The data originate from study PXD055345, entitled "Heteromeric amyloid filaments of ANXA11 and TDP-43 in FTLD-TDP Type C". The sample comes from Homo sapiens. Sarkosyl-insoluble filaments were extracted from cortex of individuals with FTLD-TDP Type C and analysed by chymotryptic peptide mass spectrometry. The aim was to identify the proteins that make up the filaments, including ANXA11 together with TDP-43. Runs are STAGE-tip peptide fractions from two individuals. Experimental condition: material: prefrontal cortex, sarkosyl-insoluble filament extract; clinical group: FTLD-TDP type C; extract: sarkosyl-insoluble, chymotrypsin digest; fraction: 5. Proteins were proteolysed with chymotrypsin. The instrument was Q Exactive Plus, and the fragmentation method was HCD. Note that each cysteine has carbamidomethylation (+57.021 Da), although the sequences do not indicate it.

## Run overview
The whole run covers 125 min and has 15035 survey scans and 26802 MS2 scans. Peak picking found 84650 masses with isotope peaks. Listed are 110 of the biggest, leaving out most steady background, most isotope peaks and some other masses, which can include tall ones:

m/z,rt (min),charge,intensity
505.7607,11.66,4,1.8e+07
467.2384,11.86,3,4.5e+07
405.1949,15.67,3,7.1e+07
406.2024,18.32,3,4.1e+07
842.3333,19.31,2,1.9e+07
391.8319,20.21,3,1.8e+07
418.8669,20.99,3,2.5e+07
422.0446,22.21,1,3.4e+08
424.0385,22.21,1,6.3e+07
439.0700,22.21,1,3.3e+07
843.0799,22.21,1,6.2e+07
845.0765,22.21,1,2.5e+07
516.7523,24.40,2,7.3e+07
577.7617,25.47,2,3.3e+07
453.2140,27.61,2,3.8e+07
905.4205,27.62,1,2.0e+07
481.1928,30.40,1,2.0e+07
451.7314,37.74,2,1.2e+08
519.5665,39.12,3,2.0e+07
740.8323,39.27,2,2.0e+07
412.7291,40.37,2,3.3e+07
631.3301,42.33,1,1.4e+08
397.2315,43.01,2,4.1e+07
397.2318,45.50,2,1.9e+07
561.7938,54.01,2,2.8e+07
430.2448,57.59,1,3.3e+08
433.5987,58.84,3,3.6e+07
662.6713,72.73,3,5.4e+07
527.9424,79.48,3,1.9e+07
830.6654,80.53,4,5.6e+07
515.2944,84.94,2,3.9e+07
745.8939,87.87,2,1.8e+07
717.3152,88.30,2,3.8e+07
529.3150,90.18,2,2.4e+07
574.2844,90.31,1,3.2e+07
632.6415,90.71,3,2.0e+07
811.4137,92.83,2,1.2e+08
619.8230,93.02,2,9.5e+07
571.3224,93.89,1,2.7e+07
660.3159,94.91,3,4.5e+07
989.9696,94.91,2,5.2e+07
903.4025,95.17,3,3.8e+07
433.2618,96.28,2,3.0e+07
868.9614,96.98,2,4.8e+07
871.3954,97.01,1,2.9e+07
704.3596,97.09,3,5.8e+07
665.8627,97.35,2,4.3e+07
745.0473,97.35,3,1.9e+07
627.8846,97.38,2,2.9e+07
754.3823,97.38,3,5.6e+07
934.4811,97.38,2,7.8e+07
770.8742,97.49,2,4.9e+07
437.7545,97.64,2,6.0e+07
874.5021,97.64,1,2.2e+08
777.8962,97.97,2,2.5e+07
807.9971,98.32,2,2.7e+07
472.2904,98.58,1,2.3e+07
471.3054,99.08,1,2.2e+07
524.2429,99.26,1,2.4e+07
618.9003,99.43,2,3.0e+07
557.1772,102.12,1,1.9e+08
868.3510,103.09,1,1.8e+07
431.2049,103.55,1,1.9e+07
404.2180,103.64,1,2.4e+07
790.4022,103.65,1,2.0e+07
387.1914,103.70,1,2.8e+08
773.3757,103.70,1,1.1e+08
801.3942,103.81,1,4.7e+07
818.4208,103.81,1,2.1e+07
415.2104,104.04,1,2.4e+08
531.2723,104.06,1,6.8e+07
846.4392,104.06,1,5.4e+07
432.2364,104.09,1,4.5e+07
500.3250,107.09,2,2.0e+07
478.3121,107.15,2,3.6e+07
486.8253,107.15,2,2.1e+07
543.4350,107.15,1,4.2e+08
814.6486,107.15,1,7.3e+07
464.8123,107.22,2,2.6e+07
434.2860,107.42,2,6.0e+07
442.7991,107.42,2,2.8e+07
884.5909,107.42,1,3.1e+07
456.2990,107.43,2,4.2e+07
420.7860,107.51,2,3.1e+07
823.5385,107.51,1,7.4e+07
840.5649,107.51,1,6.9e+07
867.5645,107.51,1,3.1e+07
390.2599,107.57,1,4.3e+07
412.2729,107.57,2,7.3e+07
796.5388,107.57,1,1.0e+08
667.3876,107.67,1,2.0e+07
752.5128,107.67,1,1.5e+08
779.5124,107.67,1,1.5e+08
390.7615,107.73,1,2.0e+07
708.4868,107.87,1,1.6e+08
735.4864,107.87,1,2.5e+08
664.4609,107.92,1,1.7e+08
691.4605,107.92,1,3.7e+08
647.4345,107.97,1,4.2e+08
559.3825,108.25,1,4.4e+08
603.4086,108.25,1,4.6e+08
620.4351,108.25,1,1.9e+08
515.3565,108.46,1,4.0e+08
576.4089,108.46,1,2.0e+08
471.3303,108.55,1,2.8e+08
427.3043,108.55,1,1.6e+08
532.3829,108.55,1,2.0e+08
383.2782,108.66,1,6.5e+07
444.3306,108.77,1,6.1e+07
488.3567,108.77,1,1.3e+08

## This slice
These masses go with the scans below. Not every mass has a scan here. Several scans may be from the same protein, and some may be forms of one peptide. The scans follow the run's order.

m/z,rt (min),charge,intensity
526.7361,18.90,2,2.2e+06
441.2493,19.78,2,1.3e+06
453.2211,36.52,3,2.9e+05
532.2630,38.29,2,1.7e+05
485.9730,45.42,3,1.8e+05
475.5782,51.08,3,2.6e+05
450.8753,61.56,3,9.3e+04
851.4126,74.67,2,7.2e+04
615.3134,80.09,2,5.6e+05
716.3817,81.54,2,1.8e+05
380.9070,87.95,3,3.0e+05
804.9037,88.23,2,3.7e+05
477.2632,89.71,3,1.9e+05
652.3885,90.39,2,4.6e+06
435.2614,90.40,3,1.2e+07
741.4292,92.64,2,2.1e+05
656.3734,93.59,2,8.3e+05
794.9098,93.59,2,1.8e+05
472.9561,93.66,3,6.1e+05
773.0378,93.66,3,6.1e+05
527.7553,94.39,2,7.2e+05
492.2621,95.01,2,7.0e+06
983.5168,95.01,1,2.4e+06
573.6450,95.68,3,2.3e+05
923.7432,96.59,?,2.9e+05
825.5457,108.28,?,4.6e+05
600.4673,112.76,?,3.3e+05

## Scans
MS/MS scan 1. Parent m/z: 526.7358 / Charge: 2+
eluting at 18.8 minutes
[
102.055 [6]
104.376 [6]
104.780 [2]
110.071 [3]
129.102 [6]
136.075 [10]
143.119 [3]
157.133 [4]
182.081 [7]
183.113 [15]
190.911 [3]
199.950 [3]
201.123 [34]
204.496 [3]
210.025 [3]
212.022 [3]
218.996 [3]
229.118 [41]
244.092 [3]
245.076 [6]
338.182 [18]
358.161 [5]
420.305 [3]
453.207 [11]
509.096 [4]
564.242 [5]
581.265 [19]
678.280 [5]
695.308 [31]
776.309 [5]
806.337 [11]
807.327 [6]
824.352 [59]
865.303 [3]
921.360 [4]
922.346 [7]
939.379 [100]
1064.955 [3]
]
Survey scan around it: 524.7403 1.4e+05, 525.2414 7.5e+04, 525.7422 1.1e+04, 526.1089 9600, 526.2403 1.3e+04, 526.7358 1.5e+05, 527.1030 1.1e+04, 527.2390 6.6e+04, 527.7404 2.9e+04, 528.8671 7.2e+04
Annotation:
102.055 → E immonium
136.075 → Y immonium
182.081 → y1
201.123 → a2
229.118 → b2
244.092 → internal EN
245.076 → internal DE
338.182 → y2
358.161 → b3
453.207 → y3
564.242 → y4-NH3
581.265 → y4
678.280 → y5-NH3
695.308 → y5
806.337 → y6-H2O
807.327 → y6-NH3
824.352 → y6
921.360 → y7-H2O
922.346 → y7-NH3
939.379 → y7
Call: IDENQDRY
Confidence: 0.99
Protein: Cytosolic non-specific dipeptidase (CNDP2, Q96KP4)

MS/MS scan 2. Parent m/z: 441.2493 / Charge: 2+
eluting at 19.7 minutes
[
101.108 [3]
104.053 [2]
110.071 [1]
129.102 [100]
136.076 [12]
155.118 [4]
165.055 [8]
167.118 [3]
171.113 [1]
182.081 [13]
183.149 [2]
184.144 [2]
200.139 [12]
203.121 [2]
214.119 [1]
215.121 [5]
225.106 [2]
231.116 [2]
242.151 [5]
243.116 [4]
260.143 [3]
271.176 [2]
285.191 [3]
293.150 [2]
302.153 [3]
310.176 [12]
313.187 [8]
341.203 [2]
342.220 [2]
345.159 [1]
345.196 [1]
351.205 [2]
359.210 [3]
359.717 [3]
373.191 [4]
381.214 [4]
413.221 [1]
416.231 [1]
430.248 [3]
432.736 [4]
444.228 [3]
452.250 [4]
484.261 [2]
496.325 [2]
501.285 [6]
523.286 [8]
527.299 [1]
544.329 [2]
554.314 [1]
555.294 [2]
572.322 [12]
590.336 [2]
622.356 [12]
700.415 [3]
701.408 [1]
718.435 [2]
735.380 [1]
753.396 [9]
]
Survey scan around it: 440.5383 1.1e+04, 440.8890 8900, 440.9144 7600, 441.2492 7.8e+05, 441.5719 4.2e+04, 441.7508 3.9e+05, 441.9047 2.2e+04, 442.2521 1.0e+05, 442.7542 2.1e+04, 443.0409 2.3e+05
Annotation:
101.108 → a1
104.053 → M immonium
136.076 → Y immonium
182.081 → y1
214.119 → internal AAA
242.151 → internal VAA
243.116 → b2-NH3
260.143 → b2
271.176 → internal AAK
293.150 → y2-NH3
302.153 → internal MVA
310.176 → y2
313.187 → internal VAAA
341.203 → b3-H2O
359.210 → b3
373.191 → internal MVAA
381.214 → y3
413.221 → b4-NH3
430.248 → b4
432.736 → precursor-NH3 2+
452.250 → y4
484.261 → b5-NH3
501.285 → b5
523.286 → y5
544.329 → a6
554.314 → b6-H2O
555.294 → b6-NH3
572.322 → b6
622.356 → y6
700.415 → b7
753.396 → y7
Call: KMVAAAKY
Confidence: 0.99
Protein: ATP synthase F(1) complex subunit gamma, mitochondrial (ATP5F1C, P36542)

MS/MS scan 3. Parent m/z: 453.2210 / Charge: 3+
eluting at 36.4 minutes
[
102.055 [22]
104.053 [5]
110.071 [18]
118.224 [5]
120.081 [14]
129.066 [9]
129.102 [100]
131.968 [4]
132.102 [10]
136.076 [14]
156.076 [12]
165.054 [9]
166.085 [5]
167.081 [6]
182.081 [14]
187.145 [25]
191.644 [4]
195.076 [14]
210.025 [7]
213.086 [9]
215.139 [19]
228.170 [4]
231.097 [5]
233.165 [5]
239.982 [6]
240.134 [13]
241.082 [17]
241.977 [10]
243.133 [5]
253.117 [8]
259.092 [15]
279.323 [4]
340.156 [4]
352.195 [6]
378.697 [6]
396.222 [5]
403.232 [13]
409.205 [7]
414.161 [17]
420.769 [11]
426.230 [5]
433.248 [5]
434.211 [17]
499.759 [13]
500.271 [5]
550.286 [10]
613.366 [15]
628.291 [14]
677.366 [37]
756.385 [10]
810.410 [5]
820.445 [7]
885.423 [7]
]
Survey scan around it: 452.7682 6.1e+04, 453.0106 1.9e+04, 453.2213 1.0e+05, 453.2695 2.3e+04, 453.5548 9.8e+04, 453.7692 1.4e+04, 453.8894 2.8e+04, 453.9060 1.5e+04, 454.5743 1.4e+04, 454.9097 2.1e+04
Annotation:
102.055 → a1
110.071 → H immonium
231.097 → a2
241.082 → b2-H2O
259.092 → b2
352.195 → internal TIH
378.697 → y6 2+
414.161 → y3
434.211 → y7-H2O 2+
499.759 → y8 2+
550.286 → y9 2+
628.291 → y5
756.385 → y6
885.423 → y7
Call: EETLEKTIHEE
Confidence: 0.99
Protein: Complex I assembly factor TMEM126B, mitochondrial (TMEM126B, Q8IUX1)

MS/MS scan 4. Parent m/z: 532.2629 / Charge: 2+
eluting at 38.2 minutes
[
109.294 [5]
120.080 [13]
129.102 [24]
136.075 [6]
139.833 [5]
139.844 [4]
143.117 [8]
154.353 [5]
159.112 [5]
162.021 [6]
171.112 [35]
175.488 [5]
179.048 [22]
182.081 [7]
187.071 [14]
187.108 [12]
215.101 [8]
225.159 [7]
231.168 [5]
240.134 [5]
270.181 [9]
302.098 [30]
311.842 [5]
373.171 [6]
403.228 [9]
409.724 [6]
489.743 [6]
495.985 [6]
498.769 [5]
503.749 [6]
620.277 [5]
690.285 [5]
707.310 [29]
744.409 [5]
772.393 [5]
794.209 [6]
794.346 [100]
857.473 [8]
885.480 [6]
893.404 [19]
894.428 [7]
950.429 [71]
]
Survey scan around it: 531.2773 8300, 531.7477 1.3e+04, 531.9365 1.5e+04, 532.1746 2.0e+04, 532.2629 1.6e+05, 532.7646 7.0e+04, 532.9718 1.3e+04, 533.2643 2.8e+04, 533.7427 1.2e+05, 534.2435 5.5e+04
Annotation:
143.117 → a2
159.112 → internal VS-CO
171.112 → b2
179.048 → y1
187.108 → internal VS
270.181 → b3
620.277 → y5
690.285 → y6-NH3
707.310 → y6
772.393 → b8
794.346 → y7
885.480 → b9
893.404 → y8
950.429 → y9
Call: IGVSSDRGLC
Confidence: 0.99
Protein: ATP synthase F(1) complex subunit gamma, mitochondrial (ATP5F1C, P36542)

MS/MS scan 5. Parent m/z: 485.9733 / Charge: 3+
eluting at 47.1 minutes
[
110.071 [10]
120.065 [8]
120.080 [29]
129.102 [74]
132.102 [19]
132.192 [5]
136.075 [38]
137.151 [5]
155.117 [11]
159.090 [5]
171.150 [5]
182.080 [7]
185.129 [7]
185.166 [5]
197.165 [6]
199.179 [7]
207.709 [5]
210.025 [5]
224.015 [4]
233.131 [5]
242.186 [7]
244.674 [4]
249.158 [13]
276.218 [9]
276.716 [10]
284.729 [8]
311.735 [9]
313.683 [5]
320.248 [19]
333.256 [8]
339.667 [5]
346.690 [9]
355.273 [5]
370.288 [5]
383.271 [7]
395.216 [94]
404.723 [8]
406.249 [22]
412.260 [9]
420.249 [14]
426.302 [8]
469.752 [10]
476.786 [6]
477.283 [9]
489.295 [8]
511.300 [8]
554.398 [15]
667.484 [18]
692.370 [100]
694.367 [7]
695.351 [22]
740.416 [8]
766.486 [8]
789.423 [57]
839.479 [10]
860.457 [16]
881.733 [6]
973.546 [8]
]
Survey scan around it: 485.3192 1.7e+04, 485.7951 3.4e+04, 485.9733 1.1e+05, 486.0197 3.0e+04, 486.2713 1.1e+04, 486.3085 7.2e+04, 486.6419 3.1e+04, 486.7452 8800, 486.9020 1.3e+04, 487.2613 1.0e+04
Annotation:
136.075 → Y immonium
182.080 → y1
185.129 → internal IA
242.186 → b2
346.690 → y5 2+
395.216 → y6 2+
511.300 → internal PERK
667.484 → b6
692.370 → y5
789.423 → y6
860.457 → y7
973.546 → y8
Call: KIKIIAPPERKY
Confidence: 0.99
Protein: Actin, cytoplasmic 2 (ACTG1, P63261) (or a close relative)

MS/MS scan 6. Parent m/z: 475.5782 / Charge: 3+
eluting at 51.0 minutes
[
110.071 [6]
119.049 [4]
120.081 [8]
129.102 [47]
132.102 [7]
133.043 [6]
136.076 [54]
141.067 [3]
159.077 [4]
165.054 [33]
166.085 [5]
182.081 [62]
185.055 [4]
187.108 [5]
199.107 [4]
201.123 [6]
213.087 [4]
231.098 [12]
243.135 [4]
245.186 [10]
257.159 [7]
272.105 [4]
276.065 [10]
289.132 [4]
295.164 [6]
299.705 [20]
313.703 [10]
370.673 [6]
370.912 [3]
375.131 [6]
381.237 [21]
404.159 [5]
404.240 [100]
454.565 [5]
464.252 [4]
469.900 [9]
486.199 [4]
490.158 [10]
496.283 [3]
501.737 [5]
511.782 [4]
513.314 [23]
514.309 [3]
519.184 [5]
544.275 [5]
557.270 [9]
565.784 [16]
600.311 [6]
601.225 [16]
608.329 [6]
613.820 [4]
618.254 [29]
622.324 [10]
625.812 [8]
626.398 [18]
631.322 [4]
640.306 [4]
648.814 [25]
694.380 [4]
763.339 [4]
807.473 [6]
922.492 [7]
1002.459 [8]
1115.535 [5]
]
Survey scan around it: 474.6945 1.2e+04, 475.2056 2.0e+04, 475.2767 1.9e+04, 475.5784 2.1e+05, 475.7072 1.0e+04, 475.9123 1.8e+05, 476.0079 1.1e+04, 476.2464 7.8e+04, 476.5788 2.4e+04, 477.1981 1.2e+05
Annotation:
133.043 → C(cam) immonium
136.076 → Y immonium
182.081 → y1
272.105 → b2-NH3
276.065 → internal CD
289.132 → b2
295.164 → y2
375.131 → internal CDV
404.159 → b3
404.240 → y6 2+
469.900 → precursor-NH3 3+
486.199 → b4-NH3
490.158 → internal CDVD
513.314 → internal DIRK
557.270 → b9-NH3 2+
565.784 → b9 2+
601.225 → b5-NH3
613.820 → b10-NH3 2+
618.254 → b5
622.324 → b10 2+
640.306 → y10-NH3 2+
648.814 → y10 2+
694.380 → y5
807.473 → y6
922.492 → y7
Call: KCDVDIRKDLY
Confidence: 0.99
Protein: Actin, cytoplasmic 2 (ACTG1, P63261) (or a close relative)

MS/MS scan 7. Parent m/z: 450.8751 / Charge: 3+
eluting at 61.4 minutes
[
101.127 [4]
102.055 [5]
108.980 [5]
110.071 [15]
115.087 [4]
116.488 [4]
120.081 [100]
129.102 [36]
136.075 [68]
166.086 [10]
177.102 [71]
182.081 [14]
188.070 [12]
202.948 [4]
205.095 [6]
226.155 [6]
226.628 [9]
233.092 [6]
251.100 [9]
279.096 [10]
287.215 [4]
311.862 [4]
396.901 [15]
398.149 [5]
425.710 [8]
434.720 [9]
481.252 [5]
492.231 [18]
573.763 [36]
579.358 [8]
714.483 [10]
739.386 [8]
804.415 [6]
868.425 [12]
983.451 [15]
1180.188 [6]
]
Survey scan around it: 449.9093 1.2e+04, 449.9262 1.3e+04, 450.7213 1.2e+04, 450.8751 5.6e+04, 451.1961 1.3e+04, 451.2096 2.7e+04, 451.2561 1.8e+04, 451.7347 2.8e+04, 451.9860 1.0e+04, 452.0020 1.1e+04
Annotation:
102.055 → E immonium
120.081 → F immonium
136.075 → Y immonium
177.102 → a2
182.081 → y1
205.095 → b2
251.100 → internal YD-CO
279.096 → internal YD
425.710 → y6-H2O 2+
434.720 → y6 2+
492.231 → y7 2+
573.763 → y8 2+
579.358 → y4
739.386 → y5
868.425 → y6
983.451 → y7
Call: GFYDECLRKY
Confidence: 0.99
Protein: Serine/threonine-protein phosphatase 2A catalytic subunit alpha isoform (PPP2CA, P67775) (or a close relative)

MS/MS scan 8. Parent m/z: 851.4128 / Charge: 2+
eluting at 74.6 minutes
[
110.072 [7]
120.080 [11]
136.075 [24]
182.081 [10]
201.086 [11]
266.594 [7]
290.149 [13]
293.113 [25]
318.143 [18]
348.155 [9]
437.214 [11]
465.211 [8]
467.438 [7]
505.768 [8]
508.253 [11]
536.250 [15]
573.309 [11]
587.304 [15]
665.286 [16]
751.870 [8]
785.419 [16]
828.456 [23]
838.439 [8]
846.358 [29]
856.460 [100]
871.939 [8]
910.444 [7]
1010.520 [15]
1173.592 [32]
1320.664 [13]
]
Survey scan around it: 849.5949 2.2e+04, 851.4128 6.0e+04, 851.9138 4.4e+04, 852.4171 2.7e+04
Annotation:
120.080 → F immonium
136.075 → Y immonium
182.081 → y1
201.086 → internal AE
293.113 → y2-H2O
318.143 → internal PGY
348.155 → internal FAE
465.211 → internal PGYF
505.768 → b11 2+
536.250 → internal PGYFA
587.304 → b12 2+
665.286 → internal PGYFAE
751.870 → y14 2+
785.419 → b8
838.439 → b9-H2O
846.358 → y7
856.460 → b9
1010.520 → b11
1173.592 → b12
1320.664 → b13
Call: QAIRASSAAPGYFAEY
Confidence: 0.90
Protein: Calcium-independent phospholipase A2-gamma (PNPLA8, Q9NP80)

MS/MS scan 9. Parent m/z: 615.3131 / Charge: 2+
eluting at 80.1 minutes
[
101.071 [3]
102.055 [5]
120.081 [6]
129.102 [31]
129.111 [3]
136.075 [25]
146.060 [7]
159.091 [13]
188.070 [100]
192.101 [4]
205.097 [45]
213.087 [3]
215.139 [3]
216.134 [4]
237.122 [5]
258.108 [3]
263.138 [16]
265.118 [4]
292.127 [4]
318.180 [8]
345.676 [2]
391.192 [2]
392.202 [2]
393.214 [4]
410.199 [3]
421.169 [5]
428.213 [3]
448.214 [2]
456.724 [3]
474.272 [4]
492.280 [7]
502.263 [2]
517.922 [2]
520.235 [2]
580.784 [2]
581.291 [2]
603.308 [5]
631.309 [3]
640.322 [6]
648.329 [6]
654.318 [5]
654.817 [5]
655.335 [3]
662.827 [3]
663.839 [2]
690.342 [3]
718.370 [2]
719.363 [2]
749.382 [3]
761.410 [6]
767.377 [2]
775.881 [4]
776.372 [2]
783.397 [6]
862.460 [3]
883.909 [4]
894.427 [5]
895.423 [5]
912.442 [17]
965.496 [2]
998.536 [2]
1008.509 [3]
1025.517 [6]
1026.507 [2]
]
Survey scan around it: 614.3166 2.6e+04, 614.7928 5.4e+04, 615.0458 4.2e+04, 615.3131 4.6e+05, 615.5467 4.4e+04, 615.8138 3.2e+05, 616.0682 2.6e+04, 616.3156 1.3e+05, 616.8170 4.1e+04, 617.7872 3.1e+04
Annotation:
101.071 → Q immonium
102.055 → E immonium
136.075 → Y immonium
159.091 → W immonium
205.097 → y1
237.122 → a2
265.118 → b2
318.180 → y2
392.202 → b6 2+
393.214 → b3
421.169 → internal YQE
448.214 → b7-NH3 2+
456.724 → b7 2+
474.272 → b4-H2O
492.280 → b4
520.235 → internal VYQE
655.335 → b5
783.397 → b6
894.427 → b7-H2O
895.423 → b7-NH3
912.442 → b7
965.496 → y7
1008.509 → b8-NH3
1025.517 → b8
Call: YTKVYQEIW
Confidence: 0.99
Protein: ATP synthase F(0) complex subunit j, mitochondrial (ATP5MJ, P56378)

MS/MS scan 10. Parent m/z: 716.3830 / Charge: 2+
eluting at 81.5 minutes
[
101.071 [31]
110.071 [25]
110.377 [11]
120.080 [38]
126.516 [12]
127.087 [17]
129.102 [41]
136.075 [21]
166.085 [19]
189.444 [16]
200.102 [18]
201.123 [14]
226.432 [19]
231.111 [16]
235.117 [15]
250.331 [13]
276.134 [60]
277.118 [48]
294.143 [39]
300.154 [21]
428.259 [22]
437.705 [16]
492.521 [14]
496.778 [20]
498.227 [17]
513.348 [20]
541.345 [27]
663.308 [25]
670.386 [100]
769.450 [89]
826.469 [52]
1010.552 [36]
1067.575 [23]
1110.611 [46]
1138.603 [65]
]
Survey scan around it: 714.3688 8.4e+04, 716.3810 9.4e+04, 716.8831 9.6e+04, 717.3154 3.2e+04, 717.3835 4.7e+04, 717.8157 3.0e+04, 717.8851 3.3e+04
Annotation:
101.071 → Q immonium
120.080 → F immonium
166.085 → y1
200.102 → internal AQ
276.134 → y2-H2O
277.118 → y2-NH3
294.143 → y2
428.259 → b4
496.778 → b10-H2O 2+
513.348 → a5
541.345 → b5
663.308 → y7
670.386 → b6
769.450 → b7
826.469 → b8
1010.552 → b10
1067.575 → b11
1138.603 → b12
Call: ASRLIEVGPSGAQF
Confidence: 0.99
Protein: Ankyrin-2 (ANK2, Q01484)

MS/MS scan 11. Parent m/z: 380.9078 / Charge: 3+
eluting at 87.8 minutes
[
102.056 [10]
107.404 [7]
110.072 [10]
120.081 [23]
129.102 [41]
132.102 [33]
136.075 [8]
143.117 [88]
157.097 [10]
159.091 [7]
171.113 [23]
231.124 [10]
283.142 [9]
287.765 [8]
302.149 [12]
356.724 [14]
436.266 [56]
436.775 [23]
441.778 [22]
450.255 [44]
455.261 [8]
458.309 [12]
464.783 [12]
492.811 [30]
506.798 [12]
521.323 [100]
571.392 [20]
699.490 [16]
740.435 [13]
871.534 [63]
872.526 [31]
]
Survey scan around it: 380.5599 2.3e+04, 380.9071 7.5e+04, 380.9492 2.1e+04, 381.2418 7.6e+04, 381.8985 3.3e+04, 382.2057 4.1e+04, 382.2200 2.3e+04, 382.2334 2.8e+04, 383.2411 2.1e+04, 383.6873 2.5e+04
Annotation:
129.102 → a2
132.102 → y1
143.117 → internal GI-CO
157.097 → b2
171.113 → internal GI
436.266 → y8 2+
458.309 → y4
492.811 → y9 2+
521.323 → y10 2+
571.392 → y5
699.490 → y6
871.534 → y8
Call: VGIGDKIRGIL
Confidence: 0.99
Protein: ATP synthase F(1) complex subunit gamma, mitochondrial (ATP5F1C, P36542)

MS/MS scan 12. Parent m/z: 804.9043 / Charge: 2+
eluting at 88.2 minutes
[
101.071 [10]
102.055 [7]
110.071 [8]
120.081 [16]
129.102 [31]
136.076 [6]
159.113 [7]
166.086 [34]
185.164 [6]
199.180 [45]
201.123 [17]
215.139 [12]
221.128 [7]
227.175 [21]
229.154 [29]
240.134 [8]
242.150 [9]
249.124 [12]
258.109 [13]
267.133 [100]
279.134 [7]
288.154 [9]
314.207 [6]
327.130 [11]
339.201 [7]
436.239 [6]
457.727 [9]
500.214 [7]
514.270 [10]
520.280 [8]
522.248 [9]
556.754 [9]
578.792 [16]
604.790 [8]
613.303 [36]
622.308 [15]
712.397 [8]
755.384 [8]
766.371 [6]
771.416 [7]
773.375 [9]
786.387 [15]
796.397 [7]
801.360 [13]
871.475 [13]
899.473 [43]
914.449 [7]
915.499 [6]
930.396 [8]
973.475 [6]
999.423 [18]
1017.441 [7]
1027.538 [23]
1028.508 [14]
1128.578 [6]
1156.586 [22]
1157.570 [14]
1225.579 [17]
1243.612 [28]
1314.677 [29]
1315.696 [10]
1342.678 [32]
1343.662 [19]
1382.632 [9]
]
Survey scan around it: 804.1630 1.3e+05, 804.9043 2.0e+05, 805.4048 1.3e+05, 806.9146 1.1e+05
Annotation:
101.071 → Q immonium
102.055 → E immonium
120.081 → F immonium
166.086 → y1
199.180 → a2
201.123 → internal VT
227.175 → b2
242.150 → internal QI
249.124 → y2-H2O
258.109 → internal QE
267.133 → y2
288.154 → internal SVT
314.207 → a3
514.270 → b8 2+
578.792 → b9 2+
613.303 → b10-H2O 2+
622.308 → b10 2+
786.387 → b6
796.397 → precursor-NH3 2+
871.475 → a7
899.473 → b7
1027.538 → b8
1128.578 → a9
1156.586 → b9
1243.612 → b10
1314.677 → a11
1342.678 → b11
1382.632 → y11
Call: LIDCRQIQESVTF
Confidence: 0.99
Protein: Ankyrin-2 (ANK2, Q01484)

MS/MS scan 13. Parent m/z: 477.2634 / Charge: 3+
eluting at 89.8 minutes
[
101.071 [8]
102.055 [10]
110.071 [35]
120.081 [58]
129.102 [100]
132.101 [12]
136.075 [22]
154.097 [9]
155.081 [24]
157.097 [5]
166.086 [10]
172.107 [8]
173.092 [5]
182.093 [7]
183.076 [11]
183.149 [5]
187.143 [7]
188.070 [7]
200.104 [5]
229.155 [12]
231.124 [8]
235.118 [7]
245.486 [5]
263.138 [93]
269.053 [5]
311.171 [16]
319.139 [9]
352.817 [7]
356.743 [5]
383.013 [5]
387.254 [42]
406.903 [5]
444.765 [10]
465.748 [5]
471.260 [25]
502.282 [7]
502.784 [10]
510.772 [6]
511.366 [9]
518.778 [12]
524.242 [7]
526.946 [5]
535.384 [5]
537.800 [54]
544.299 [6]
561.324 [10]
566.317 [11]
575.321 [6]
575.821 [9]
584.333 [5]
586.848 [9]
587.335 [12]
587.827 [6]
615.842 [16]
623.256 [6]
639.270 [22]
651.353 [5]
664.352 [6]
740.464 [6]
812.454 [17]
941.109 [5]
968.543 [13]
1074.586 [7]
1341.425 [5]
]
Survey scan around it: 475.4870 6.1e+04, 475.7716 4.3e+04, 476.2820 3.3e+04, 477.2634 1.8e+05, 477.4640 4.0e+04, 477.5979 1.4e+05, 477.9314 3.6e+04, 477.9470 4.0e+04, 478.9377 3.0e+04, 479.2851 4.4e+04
Annotation:
101.071 → a1
120.081 → F immonium
129.102 → internal GV-CO
157.097 → internal GV
166.086 → y1
172.107 → a2
182.093 → b2-H2O
183.076 → b2-NH3
200.104 → b2
263.138 → y2
387.254 → y6 2+
444.765 → y7 2+
471.260 → precursor-H2O 3+
502.282 → y8 2+
518.778 → b10-H2O 2+
524.242 → b6-H2O
537.800 → y9 2+
575.321 → b11-H2O 2+
575.821 → b11-NH3 2+
584.333 → b11 2+
587.335 → y10 2+
615.842 → y11 2+
639.270 → b7-H2O
651.353 → y12 2+
1074.586 → y9
Call: QAGVADDLRKLPF
Confidence: 0.99
Protein: Aminomethyltransferase, mitochondrial (AMT, P48728)

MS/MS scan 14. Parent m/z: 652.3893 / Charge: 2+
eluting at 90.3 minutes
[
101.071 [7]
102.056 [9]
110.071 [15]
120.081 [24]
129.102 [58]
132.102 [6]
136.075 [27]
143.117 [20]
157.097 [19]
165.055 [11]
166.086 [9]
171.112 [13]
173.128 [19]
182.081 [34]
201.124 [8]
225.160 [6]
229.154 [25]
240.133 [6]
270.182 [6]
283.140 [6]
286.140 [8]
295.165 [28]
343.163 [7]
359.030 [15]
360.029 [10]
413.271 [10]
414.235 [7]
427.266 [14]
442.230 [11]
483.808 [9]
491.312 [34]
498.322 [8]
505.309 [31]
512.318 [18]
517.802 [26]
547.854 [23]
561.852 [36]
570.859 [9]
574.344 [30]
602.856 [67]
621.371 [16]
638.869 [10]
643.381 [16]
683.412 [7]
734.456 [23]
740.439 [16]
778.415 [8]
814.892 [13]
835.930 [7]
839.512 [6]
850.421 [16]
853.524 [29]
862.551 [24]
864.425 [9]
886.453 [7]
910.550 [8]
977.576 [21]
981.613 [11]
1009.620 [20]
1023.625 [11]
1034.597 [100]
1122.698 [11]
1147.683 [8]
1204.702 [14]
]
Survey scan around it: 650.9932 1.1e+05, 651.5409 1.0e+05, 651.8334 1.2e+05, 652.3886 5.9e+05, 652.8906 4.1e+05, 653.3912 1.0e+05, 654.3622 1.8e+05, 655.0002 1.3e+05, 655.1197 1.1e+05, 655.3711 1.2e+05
Compared with scan 11, this peptide measures about 163.06 Da heavier. Shared peaks include that scan's b2. Moved by the same mass: scan 11's y1 to 295.165 (y2 here), y4 to 621.371 (y5 here), y5 to 734.456 (y6 here), y6 to 862.551 (y7 here), y8 to 1034.597 (y9 here).
Annotation:
129.102 → a2
136.075 → Y immonium
143.117 → internal GI-CO
157.097 → b2
171.112 → internal GI
182.081 → y1
270.182 → b3
286.140 → internal IGD
295.165 → y2
343.163 → internal GIGD
414.235 → a5
442.230 → b5
505.309 → b10 2+
517.802 → y9 2+
561.852 → b11 2+
574.344 → y10 2+
602.856 → y11 2+
621.371 → y5
643.381 → precursor-H2O 2+
683.412 → b7
734.456 → y6
839.512 → b8
862.551 → y7
977.576 → y8
981.613 → a10
1009.620 → b10
1034.597 → y9
1122.698 → b11
1147.683 → y10
1204.702 → y11
Call: VGIGDKIRGILY
Confidence: 0.99
Protein: ATP synthase F(1) complex subunit gamma, mitochondrial (ATP5F1C, P36542)

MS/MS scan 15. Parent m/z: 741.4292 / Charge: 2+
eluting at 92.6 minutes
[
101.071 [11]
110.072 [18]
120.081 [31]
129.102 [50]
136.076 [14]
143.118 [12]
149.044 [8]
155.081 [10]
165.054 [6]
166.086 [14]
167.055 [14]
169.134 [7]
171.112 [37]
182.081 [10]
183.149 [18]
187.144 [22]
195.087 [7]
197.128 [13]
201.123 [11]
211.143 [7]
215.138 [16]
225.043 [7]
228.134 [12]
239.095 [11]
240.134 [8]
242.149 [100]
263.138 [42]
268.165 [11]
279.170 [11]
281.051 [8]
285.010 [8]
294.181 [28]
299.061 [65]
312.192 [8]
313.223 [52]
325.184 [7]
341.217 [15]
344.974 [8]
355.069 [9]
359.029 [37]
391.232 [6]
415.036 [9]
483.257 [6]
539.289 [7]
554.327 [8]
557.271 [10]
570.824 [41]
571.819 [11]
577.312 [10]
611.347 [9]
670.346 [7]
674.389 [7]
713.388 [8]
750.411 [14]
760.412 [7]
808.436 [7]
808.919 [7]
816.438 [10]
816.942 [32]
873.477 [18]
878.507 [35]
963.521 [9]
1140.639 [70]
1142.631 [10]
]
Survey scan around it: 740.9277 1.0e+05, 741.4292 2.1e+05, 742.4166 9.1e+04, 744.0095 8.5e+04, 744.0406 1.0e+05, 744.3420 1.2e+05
Annotation:
101.071 → Q immonium
120.081 → F immonium
143.118 → a2
166.086 → y1
171.112 → b2
228.134 → internal GAV
242.149 → b3
263.138 → y2
268.165 → internal AVP
313.223 → a4
325.184 → internal GAVP
341.217 → b4
391.232 → y3
554.327 → internal PSLQK
570.824 → y11 2+
611.347 → y12-H2O 2+
873.477 → y8
1140.639 → y11
Call: IGAVPGIGPSLQKPF as its M+1 isotope
Confidence: 0.99
Protein: Vacuole membrane protein 1 (VMP1, Q96GC9)

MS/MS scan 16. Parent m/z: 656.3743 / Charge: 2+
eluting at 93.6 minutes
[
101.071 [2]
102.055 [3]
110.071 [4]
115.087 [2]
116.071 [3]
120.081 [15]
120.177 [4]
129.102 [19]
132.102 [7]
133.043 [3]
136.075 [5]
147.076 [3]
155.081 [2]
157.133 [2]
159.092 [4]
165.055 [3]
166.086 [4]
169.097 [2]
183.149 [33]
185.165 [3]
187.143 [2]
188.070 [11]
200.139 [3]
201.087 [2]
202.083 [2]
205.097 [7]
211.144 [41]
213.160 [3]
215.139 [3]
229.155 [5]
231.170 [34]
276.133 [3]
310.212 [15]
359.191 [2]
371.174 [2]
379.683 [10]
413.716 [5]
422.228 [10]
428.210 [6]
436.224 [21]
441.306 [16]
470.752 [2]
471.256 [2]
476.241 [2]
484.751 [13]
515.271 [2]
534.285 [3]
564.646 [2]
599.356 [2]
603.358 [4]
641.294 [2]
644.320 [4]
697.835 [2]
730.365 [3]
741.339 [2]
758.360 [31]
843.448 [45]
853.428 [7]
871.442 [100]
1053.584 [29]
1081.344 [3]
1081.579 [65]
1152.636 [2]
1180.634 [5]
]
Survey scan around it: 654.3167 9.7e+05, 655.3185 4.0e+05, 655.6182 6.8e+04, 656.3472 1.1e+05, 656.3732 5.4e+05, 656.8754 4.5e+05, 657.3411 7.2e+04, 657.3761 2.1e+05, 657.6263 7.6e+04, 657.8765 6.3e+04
Annotation:
102.055 → E immonium
132.102 → y1
133.043 → C(cam) immonium
183.149 → internal IP-CO
211.144 → internal IP
213.160 → y2-H2O
231.170 → y2
310.212 → internal PIV
371.174 → b6-NH3 2+
379.683 → b6 2+
436.224 → b7 2+
441.306 → y4
476.241 → b8-NH3 2+
484.751 → b8 2+
515.271 → b4
644.320 → b5
730.365 → a6
741.339 → b6-NH3
758.360 → b6
843.448 → a7
853.428 → b7-H2O
871.442 → b7
1053.584 → a9
1081.579 → b9
Call: VRVCENIPIVL
Confidence: 0.99
Protein: GTP-binding nuclear protein Ran (RAN, P62826)

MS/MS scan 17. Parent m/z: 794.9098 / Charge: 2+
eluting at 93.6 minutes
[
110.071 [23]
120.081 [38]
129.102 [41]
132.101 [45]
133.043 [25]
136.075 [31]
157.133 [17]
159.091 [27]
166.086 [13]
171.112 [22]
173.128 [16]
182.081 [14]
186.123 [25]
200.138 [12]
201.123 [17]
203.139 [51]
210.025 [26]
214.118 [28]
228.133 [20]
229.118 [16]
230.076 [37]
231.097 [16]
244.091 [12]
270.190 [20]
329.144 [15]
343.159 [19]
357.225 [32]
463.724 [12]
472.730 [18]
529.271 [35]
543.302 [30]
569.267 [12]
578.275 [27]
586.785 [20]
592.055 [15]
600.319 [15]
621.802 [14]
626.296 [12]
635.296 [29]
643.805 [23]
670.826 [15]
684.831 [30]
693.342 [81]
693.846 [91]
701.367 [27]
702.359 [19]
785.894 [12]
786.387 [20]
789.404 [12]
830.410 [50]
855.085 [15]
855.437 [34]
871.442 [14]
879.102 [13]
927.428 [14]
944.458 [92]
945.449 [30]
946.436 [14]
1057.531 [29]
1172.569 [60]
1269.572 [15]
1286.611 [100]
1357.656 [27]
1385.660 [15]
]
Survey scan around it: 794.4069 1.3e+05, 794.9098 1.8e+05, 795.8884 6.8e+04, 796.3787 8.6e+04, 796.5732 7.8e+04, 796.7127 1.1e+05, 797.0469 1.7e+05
Annotation:
132.101 → y1
159.091 → W immonium
171.112 → internal VA
173.128 → internal LS-CO
186.123 → internal NV-CO
200.138 → internal NL-CO
201.123 → internal LS
203.139 → y2
214.118 → internal NV
228.133 → internal NL
229.118 → internal LD
230.076 → internal DN
231.097 → internal TE
244.091 → internal EN
270.190 → b2
329.144 → internal DNV
343.159 → internal NLD
357.225 → b3
463.724 → b8-H2O 2+
472.730 → b8 2+
529.271 → b9 2+
543.302 → b4
578.275 → b10-NH3 2+
586.785 → b10 2+
600.319 → b5
635.296 → b11-NH3 2+
643.805 → b11 2+
684.831 → b12-NH3 2+
693.342 → b12 2+
693.846 → b12 2+ 13C
701.367 → b6
785.894 → precursor-NH3 2+
830.410 → b7
927.428 → b8-NH3
944.458 → b8
1057.531 → b9
1172.569 → b10
1269.572 → b11-NH3
1286.611 → b11
1385.660 → b12
Call: RLSWGTENLDNVAL as its M+1 isotope
Confidence: 0.99
Protein: Ankyrin-2 (ANK2, Q01484)

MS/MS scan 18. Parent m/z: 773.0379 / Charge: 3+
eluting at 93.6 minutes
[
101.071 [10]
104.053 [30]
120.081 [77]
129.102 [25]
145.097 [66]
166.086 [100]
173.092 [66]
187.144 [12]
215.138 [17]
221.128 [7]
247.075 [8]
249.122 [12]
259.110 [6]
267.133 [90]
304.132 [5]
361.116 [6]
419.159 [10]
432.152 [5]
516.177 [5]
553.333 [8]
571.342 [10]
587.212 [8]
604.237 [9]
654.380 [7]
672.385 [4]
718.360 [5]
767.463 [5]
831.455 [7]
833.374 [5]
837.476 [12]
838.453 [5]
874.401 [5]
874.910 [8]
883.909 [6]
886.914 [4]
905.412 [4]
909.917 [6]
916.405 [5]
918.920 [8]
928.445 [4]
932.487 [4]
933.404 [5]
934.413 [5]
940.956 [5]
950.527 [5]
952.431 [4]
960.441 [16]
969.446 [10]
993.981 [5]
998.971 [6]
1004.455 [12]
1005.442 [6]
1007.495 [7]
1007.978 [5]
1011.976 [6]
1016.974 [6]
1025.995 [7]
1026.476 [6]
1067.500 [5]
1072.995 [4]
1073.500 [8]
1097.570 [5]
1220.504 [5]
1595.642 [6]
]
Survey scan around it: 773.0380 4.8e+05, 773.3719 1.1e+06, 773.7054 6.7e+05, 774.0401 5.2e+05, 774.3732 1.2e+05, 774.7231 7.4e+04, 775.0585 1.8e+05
Annotation:
104.053 → M immonium
120.081 → F immonium
145.097 → a2
166.086 → y1
173.092 → b2
187.144 → internal LT-CO
215.138 → internal LT
247.075 → internal MD
249.122 → y2-H2O
267.133 → y2
304.132 → b3
361.116 → internal MDN
419.159 → b4
432.152 → internal AMDN
516.177 → b5-NH3
587.212 → b6-NH3
604.237 → b6
837.476 → y7
905.412 → a9
909.917 → b17-H2O 2+
918.920 → b17 2+
933.404 → b9
934.413 → b9 13C
940.956 → y17-H2O 2+
960.441 → b18-H2O 2+
969.446 → b18 2+
998.971 → y18-NH3 2+
1004.455 → b10
1007.495 → y18 2+
1016.974 → b19-H2O 2+
1025.995 → b19 2+
1067.500 → b20-H2O 2+
1072.995 → y19 2+
1073.500 → y19 2+ 13C
1097.570 → y9
1220.504 → b12
1595.642 → b15
Call: TAMDNASKNASEM[+15.9949]IDKLTLTF
Confidence: 0.99
Protein: ATP synthase F(1) complex subunit gamma, mitochondrial (ATP5F1C, P36542)

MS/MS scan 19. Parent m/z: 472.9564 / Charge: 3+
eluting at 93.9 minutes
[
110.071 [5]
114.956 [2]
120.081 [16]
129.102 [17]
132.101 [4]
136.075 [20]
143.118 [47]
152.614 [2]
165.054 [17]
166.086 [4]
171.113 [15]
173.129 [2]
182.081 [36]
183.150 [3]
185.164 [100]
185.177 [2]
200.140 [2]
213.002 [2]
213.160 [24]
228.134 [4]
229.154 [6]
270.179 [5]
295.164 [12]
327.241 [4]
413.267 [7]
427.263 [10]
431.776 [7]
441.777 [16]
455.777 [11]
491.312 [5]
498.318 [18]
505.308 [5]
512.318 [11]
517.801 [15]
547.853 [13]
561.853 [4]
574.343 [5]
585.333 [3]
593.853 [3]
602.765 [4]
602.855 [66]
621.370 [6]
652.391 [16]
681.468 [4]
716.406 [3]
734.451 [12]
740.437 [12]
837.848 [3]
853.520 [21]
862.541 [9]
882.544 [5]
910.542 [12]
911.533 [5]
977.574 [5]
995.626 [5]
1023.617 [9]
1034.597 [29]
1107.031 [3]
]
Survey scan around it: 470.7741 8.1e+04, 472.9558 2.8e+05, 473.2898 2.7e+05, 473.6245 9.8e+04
Compared with scan 14, this peptide measures about 113.08 Da heavier. The peaks in common include that scan's y5, y6, y7, y8, y9, y9 2+, y10 2+ and y11 2+. Shifted by that mass, divided by the ion's charge: that scan's b2 to 270.179 (b3 here), b10 2+ to 561.853 (b11 2+ here).
Annotation:
136.075 → Y immonium
143.118 → internal GI-CO
171.113 → internal GI
182.081 → y1
185.164 → a2
213.160 → b2
228.134 → internal GIG
270.179 → b3
295.164 → y2
431.776 → y7 2+
505.308 → b10 2+
517.801 → y9 2+
561.853 → b11 2+
574.343 → y10 2+
593.853 → y11-H2O 2+
602.855 → y11 2+
621.370 → y5
652.391 → y12 2+
734.451 → y6
862.541 → y7
977.574 → y8
1034.597 → y9
Call: LVGIGDKIRGILY
Confidence: 0.99
Protein: ATP synthase F(1) complex subunit gamma, mitochondrial (ATP5F1C, P36542)

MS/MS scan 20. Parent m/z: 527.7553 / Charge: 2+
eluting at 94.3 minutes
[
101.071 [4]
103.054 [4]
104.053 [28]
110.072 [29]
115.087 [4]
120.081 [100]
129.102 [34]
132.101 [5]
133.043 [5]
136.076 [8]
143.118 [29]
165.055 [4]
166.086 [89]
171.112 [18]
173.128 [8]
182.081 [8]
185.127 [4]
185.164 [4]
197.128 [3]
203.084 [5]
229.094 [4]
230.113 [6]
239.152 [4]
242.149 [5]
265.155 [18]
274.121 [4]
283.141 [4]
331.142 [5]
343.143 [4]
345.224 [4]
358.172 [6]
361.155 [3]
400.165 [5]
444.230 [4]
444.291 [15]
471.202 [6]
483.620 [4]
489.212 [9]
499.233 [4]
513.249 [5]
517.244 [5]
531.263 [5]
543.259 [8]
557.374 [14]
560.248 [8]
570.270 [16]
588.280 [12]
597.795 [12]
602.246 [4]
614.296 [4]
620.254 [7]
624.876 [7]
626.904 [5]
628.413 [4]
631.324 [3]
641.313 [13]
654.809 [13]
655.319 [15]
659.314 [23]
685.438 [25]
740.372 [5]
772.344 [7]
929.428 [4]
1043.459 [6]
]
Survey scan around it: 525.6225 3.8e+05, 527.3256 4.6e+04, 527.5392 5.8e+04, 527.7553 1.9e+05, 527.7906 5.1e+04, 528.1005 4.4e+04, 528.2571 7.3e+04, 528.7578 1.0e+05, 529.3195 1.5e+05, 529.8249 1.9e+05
Annotation:
104.053 → M immonium
120.081 → F immonium
143.118 → a2
166.086 → y1
171.112 → b2
203.084 → internal AM
230.113 → internal ASA
265.155 → y2
274.121 → internal AAM
361.155 → internal SAAM
499.233 → b6-H2O
517.244 → b6
570.270 → b7-H2O
588.280 → b7
631.324 → a8
641.313 → b8-H2O
659.314 → b8
772.344 → b9-H2O
Call: AVMGASAAMVF
Confidence: 0.99
Protein: V-type proton ATPase 16 kDa proteolipid subunit c (ATP6V0C, P27449)

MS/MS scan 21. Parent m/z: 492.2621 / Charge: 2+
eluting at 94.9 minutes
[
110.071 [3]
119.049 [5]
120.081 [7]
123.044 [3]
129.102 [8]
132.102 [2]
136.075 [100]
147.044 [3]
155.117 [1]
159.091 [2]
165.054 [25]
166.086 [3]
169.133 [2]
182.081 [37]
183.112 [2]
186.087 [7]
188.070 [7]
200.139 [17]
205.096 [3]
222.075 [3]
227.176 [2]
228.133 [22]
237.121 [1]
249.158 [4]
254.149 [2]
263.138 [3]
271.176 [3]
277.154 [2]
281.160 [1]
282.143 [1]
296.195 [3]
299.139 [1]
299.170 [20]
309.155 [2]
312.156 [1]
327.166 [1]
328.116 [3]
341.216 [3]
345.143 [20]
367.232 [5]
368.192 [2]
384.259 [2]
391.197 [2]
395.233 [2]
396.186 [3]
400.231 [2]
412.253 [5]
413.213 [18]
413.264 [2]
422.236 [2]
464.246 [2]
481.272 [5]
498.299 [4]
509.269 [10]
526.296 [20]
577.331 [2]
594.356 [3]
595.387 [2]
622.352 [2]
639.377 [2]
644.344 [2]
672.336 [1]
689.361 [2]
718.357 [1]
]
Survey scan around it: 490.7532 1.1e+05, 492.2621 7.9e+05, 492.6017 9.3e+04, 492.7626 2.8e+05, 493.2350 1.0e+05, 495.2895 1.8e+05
Annotation:
136.075 → Y immonium
182.081 → y1
186.087 → internal AN
200.139 → a2
227.176 → internal II
228.133 → b2
249.158 → internal IY-CO
271.176 → a3
277.154 → internal IY
281.160 → b3-H2O
282.143 → b3-NH3
299.170 → b3
341.216 → internal NII
345.143 → y2
396.186 → b4-NH3
412.253 → internal LANI
413.213 → b4
498.299 → a5
509.269 → b5-NH3
526.296 → b5
622.352 → b6-NH3
639.377 → b6
Call: NLANIIYY
Confidence: 0.99
Protein: ATP synthase F(1) complex subunit gamma, mitochondrial (ATP5F1C, P36542)

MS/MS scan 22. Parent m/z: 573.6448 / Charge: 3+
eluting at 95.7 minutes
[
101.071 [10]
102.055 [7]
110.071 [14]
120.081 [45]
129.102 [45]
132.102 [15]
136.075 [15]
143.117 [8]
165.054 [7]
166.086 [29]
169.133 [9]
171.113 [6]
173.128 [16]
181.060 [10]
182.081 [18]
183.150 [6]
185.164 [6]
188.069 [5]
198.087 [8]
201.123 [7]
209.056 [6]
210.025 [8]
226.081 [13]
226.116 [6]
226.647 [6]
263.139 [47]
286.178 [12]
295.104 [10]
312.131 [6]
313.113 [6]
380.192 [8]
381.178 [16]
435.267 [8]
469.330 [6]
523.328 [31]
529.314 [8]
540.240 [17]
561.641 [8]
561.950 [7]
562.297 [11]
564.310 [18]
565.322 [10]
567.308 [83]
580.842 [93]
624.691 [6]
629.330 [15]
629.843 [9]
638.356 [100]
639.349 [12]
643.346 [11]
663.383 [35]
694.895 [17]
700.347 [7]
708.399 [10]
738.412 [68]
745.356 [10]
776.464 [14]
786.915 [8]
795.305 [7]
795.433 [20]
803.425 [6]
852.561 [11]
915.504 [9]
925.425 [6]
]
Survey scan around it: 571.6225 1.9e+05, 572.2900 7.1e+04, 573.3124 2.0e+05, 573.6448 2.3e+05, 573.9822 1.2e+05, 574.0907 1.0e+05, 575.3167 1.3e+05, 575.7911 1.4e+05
Annotation:
101.071 → a1
102.055 → E immonium
120.081 → F immonium
166.086 → y1
173.128 → internal SI-CO
201.123 → internal SI
226.081 → b2-NH3
312.131 → b3-H2O
313.113 → b3-NH3
435.267 → y3
523.328 → y8 2+
540.240 → b5-H2O
564.310 → y4
567.308 → precursor-H2O 3+
580.842 → y9 2+
629.843 → y10-NH3 2+
638.356 → y10 2+
663.383 → y5
694.895 → y11 2+
738.412 → y12 2+
776.464 → y6
786.915 → y13-NH3 2+
795.433 → y13 2+
Call: QNSIDDRLLVERIF as its M+1 isotope
Confidence: 0.99
Protein: Sister chromatid cohesion protein PDS5 homolog B (PDS5B, Q9NTI5)

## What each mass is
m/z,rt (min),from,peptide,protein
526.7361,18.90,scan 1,IDENQDRY,CNDP2
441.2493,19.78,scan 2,KMVAAAKY,ATP5F1C
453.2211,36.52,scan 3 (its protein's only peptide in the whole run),EETLEKTIHEE,TMEM126B (rests on one peptide)
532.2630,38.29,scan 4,IGVSSDRGLC,ATP5F1C
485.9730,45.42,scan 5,KIKIIAPPERKY,ACTG1 (or a close relative)
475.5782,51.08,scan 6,KCDVDIRKDLY,ACTG1 (or a close relative)
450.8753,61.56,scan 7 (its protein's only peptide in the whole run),GFYDECLRKY,PPP2CA (or a close relative) (rests on one peptide)
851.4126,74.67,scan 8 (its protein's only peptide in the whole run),QAIRASSAAPGYFAEY,PNPLA8 (rests on one peptide)
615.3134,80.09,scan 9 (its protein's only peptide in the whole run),YTKVYQEIW,ATP5MJ (rests on one peptide)
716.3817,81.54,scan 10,ASRLIEVGPSGAQF,ANK2
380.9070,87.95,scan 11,VGIGDKIRGIL,ATP5F1C
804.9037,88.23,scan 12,LIDCRQIQESVTF,ANK2
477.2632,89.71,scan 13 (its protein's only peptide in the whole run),QAGVADDLRKLPF,AMT (rests on one peptide)
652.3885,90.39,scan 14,VGIGDKIRGILY,ATP5F1C
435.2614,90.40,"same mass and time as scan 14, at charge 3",VGIGDKIRGILY,ATP5F1C
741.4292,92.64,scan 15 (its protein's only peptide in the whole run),IGAVPGIGPSLQKPF as its M+1 isotope,VMP1 (rests on one peptide)
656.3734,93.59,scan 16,VRVCENIPIVL,RAN
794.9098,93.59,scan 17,RLSWGTENLDNVAL as its M+1 isotope,ANK2
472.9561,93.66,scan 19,LVGIGDKIRGILY,ATP5F1C
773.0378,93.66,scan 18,TAMDNASKNASEM[+15.9949]IDKLTLTF,ATP5F1C
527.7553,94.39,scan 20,AVMGASAAMVF,ATP6V0C
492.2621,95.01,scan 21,NLANIIYY,ATP5F1C
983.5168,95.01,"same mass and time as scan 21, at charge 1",NLANIIYY,ATP5F1C
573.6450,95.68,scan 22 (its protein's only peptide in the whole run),QNSIDDRLLVERIF as its M+1 isotope,PDS5B (rests on one peptide)
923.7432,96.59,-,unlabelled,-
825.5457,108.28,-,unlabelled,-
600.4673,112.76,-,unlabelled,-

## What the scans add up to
- Scans 2, 4, 11, 14, 18, 19 and 21: 7 peptides of ATP synthase F(1) complex subunit gamma, mitochondrial (ATP5F1C, P36542). These scans cover residues 49-56, 94-103, 130-142, 233-240 and 255-275 of its 298 residues.
- Scans 5 and 6: 2 peptides of Actin, cytoplasmic 2 (ACTG1, P63261). These scans cover residues 284-294 and 326-337 of its 375 residues. Each could also come from a close relative.
- Scans 10, 12 and 17: 3 peptides of Ankyrin-2 (ANK2, Q01484). These scans cover residues 946-959, 1027-1040 and 1301-1313 of its 3957 residues.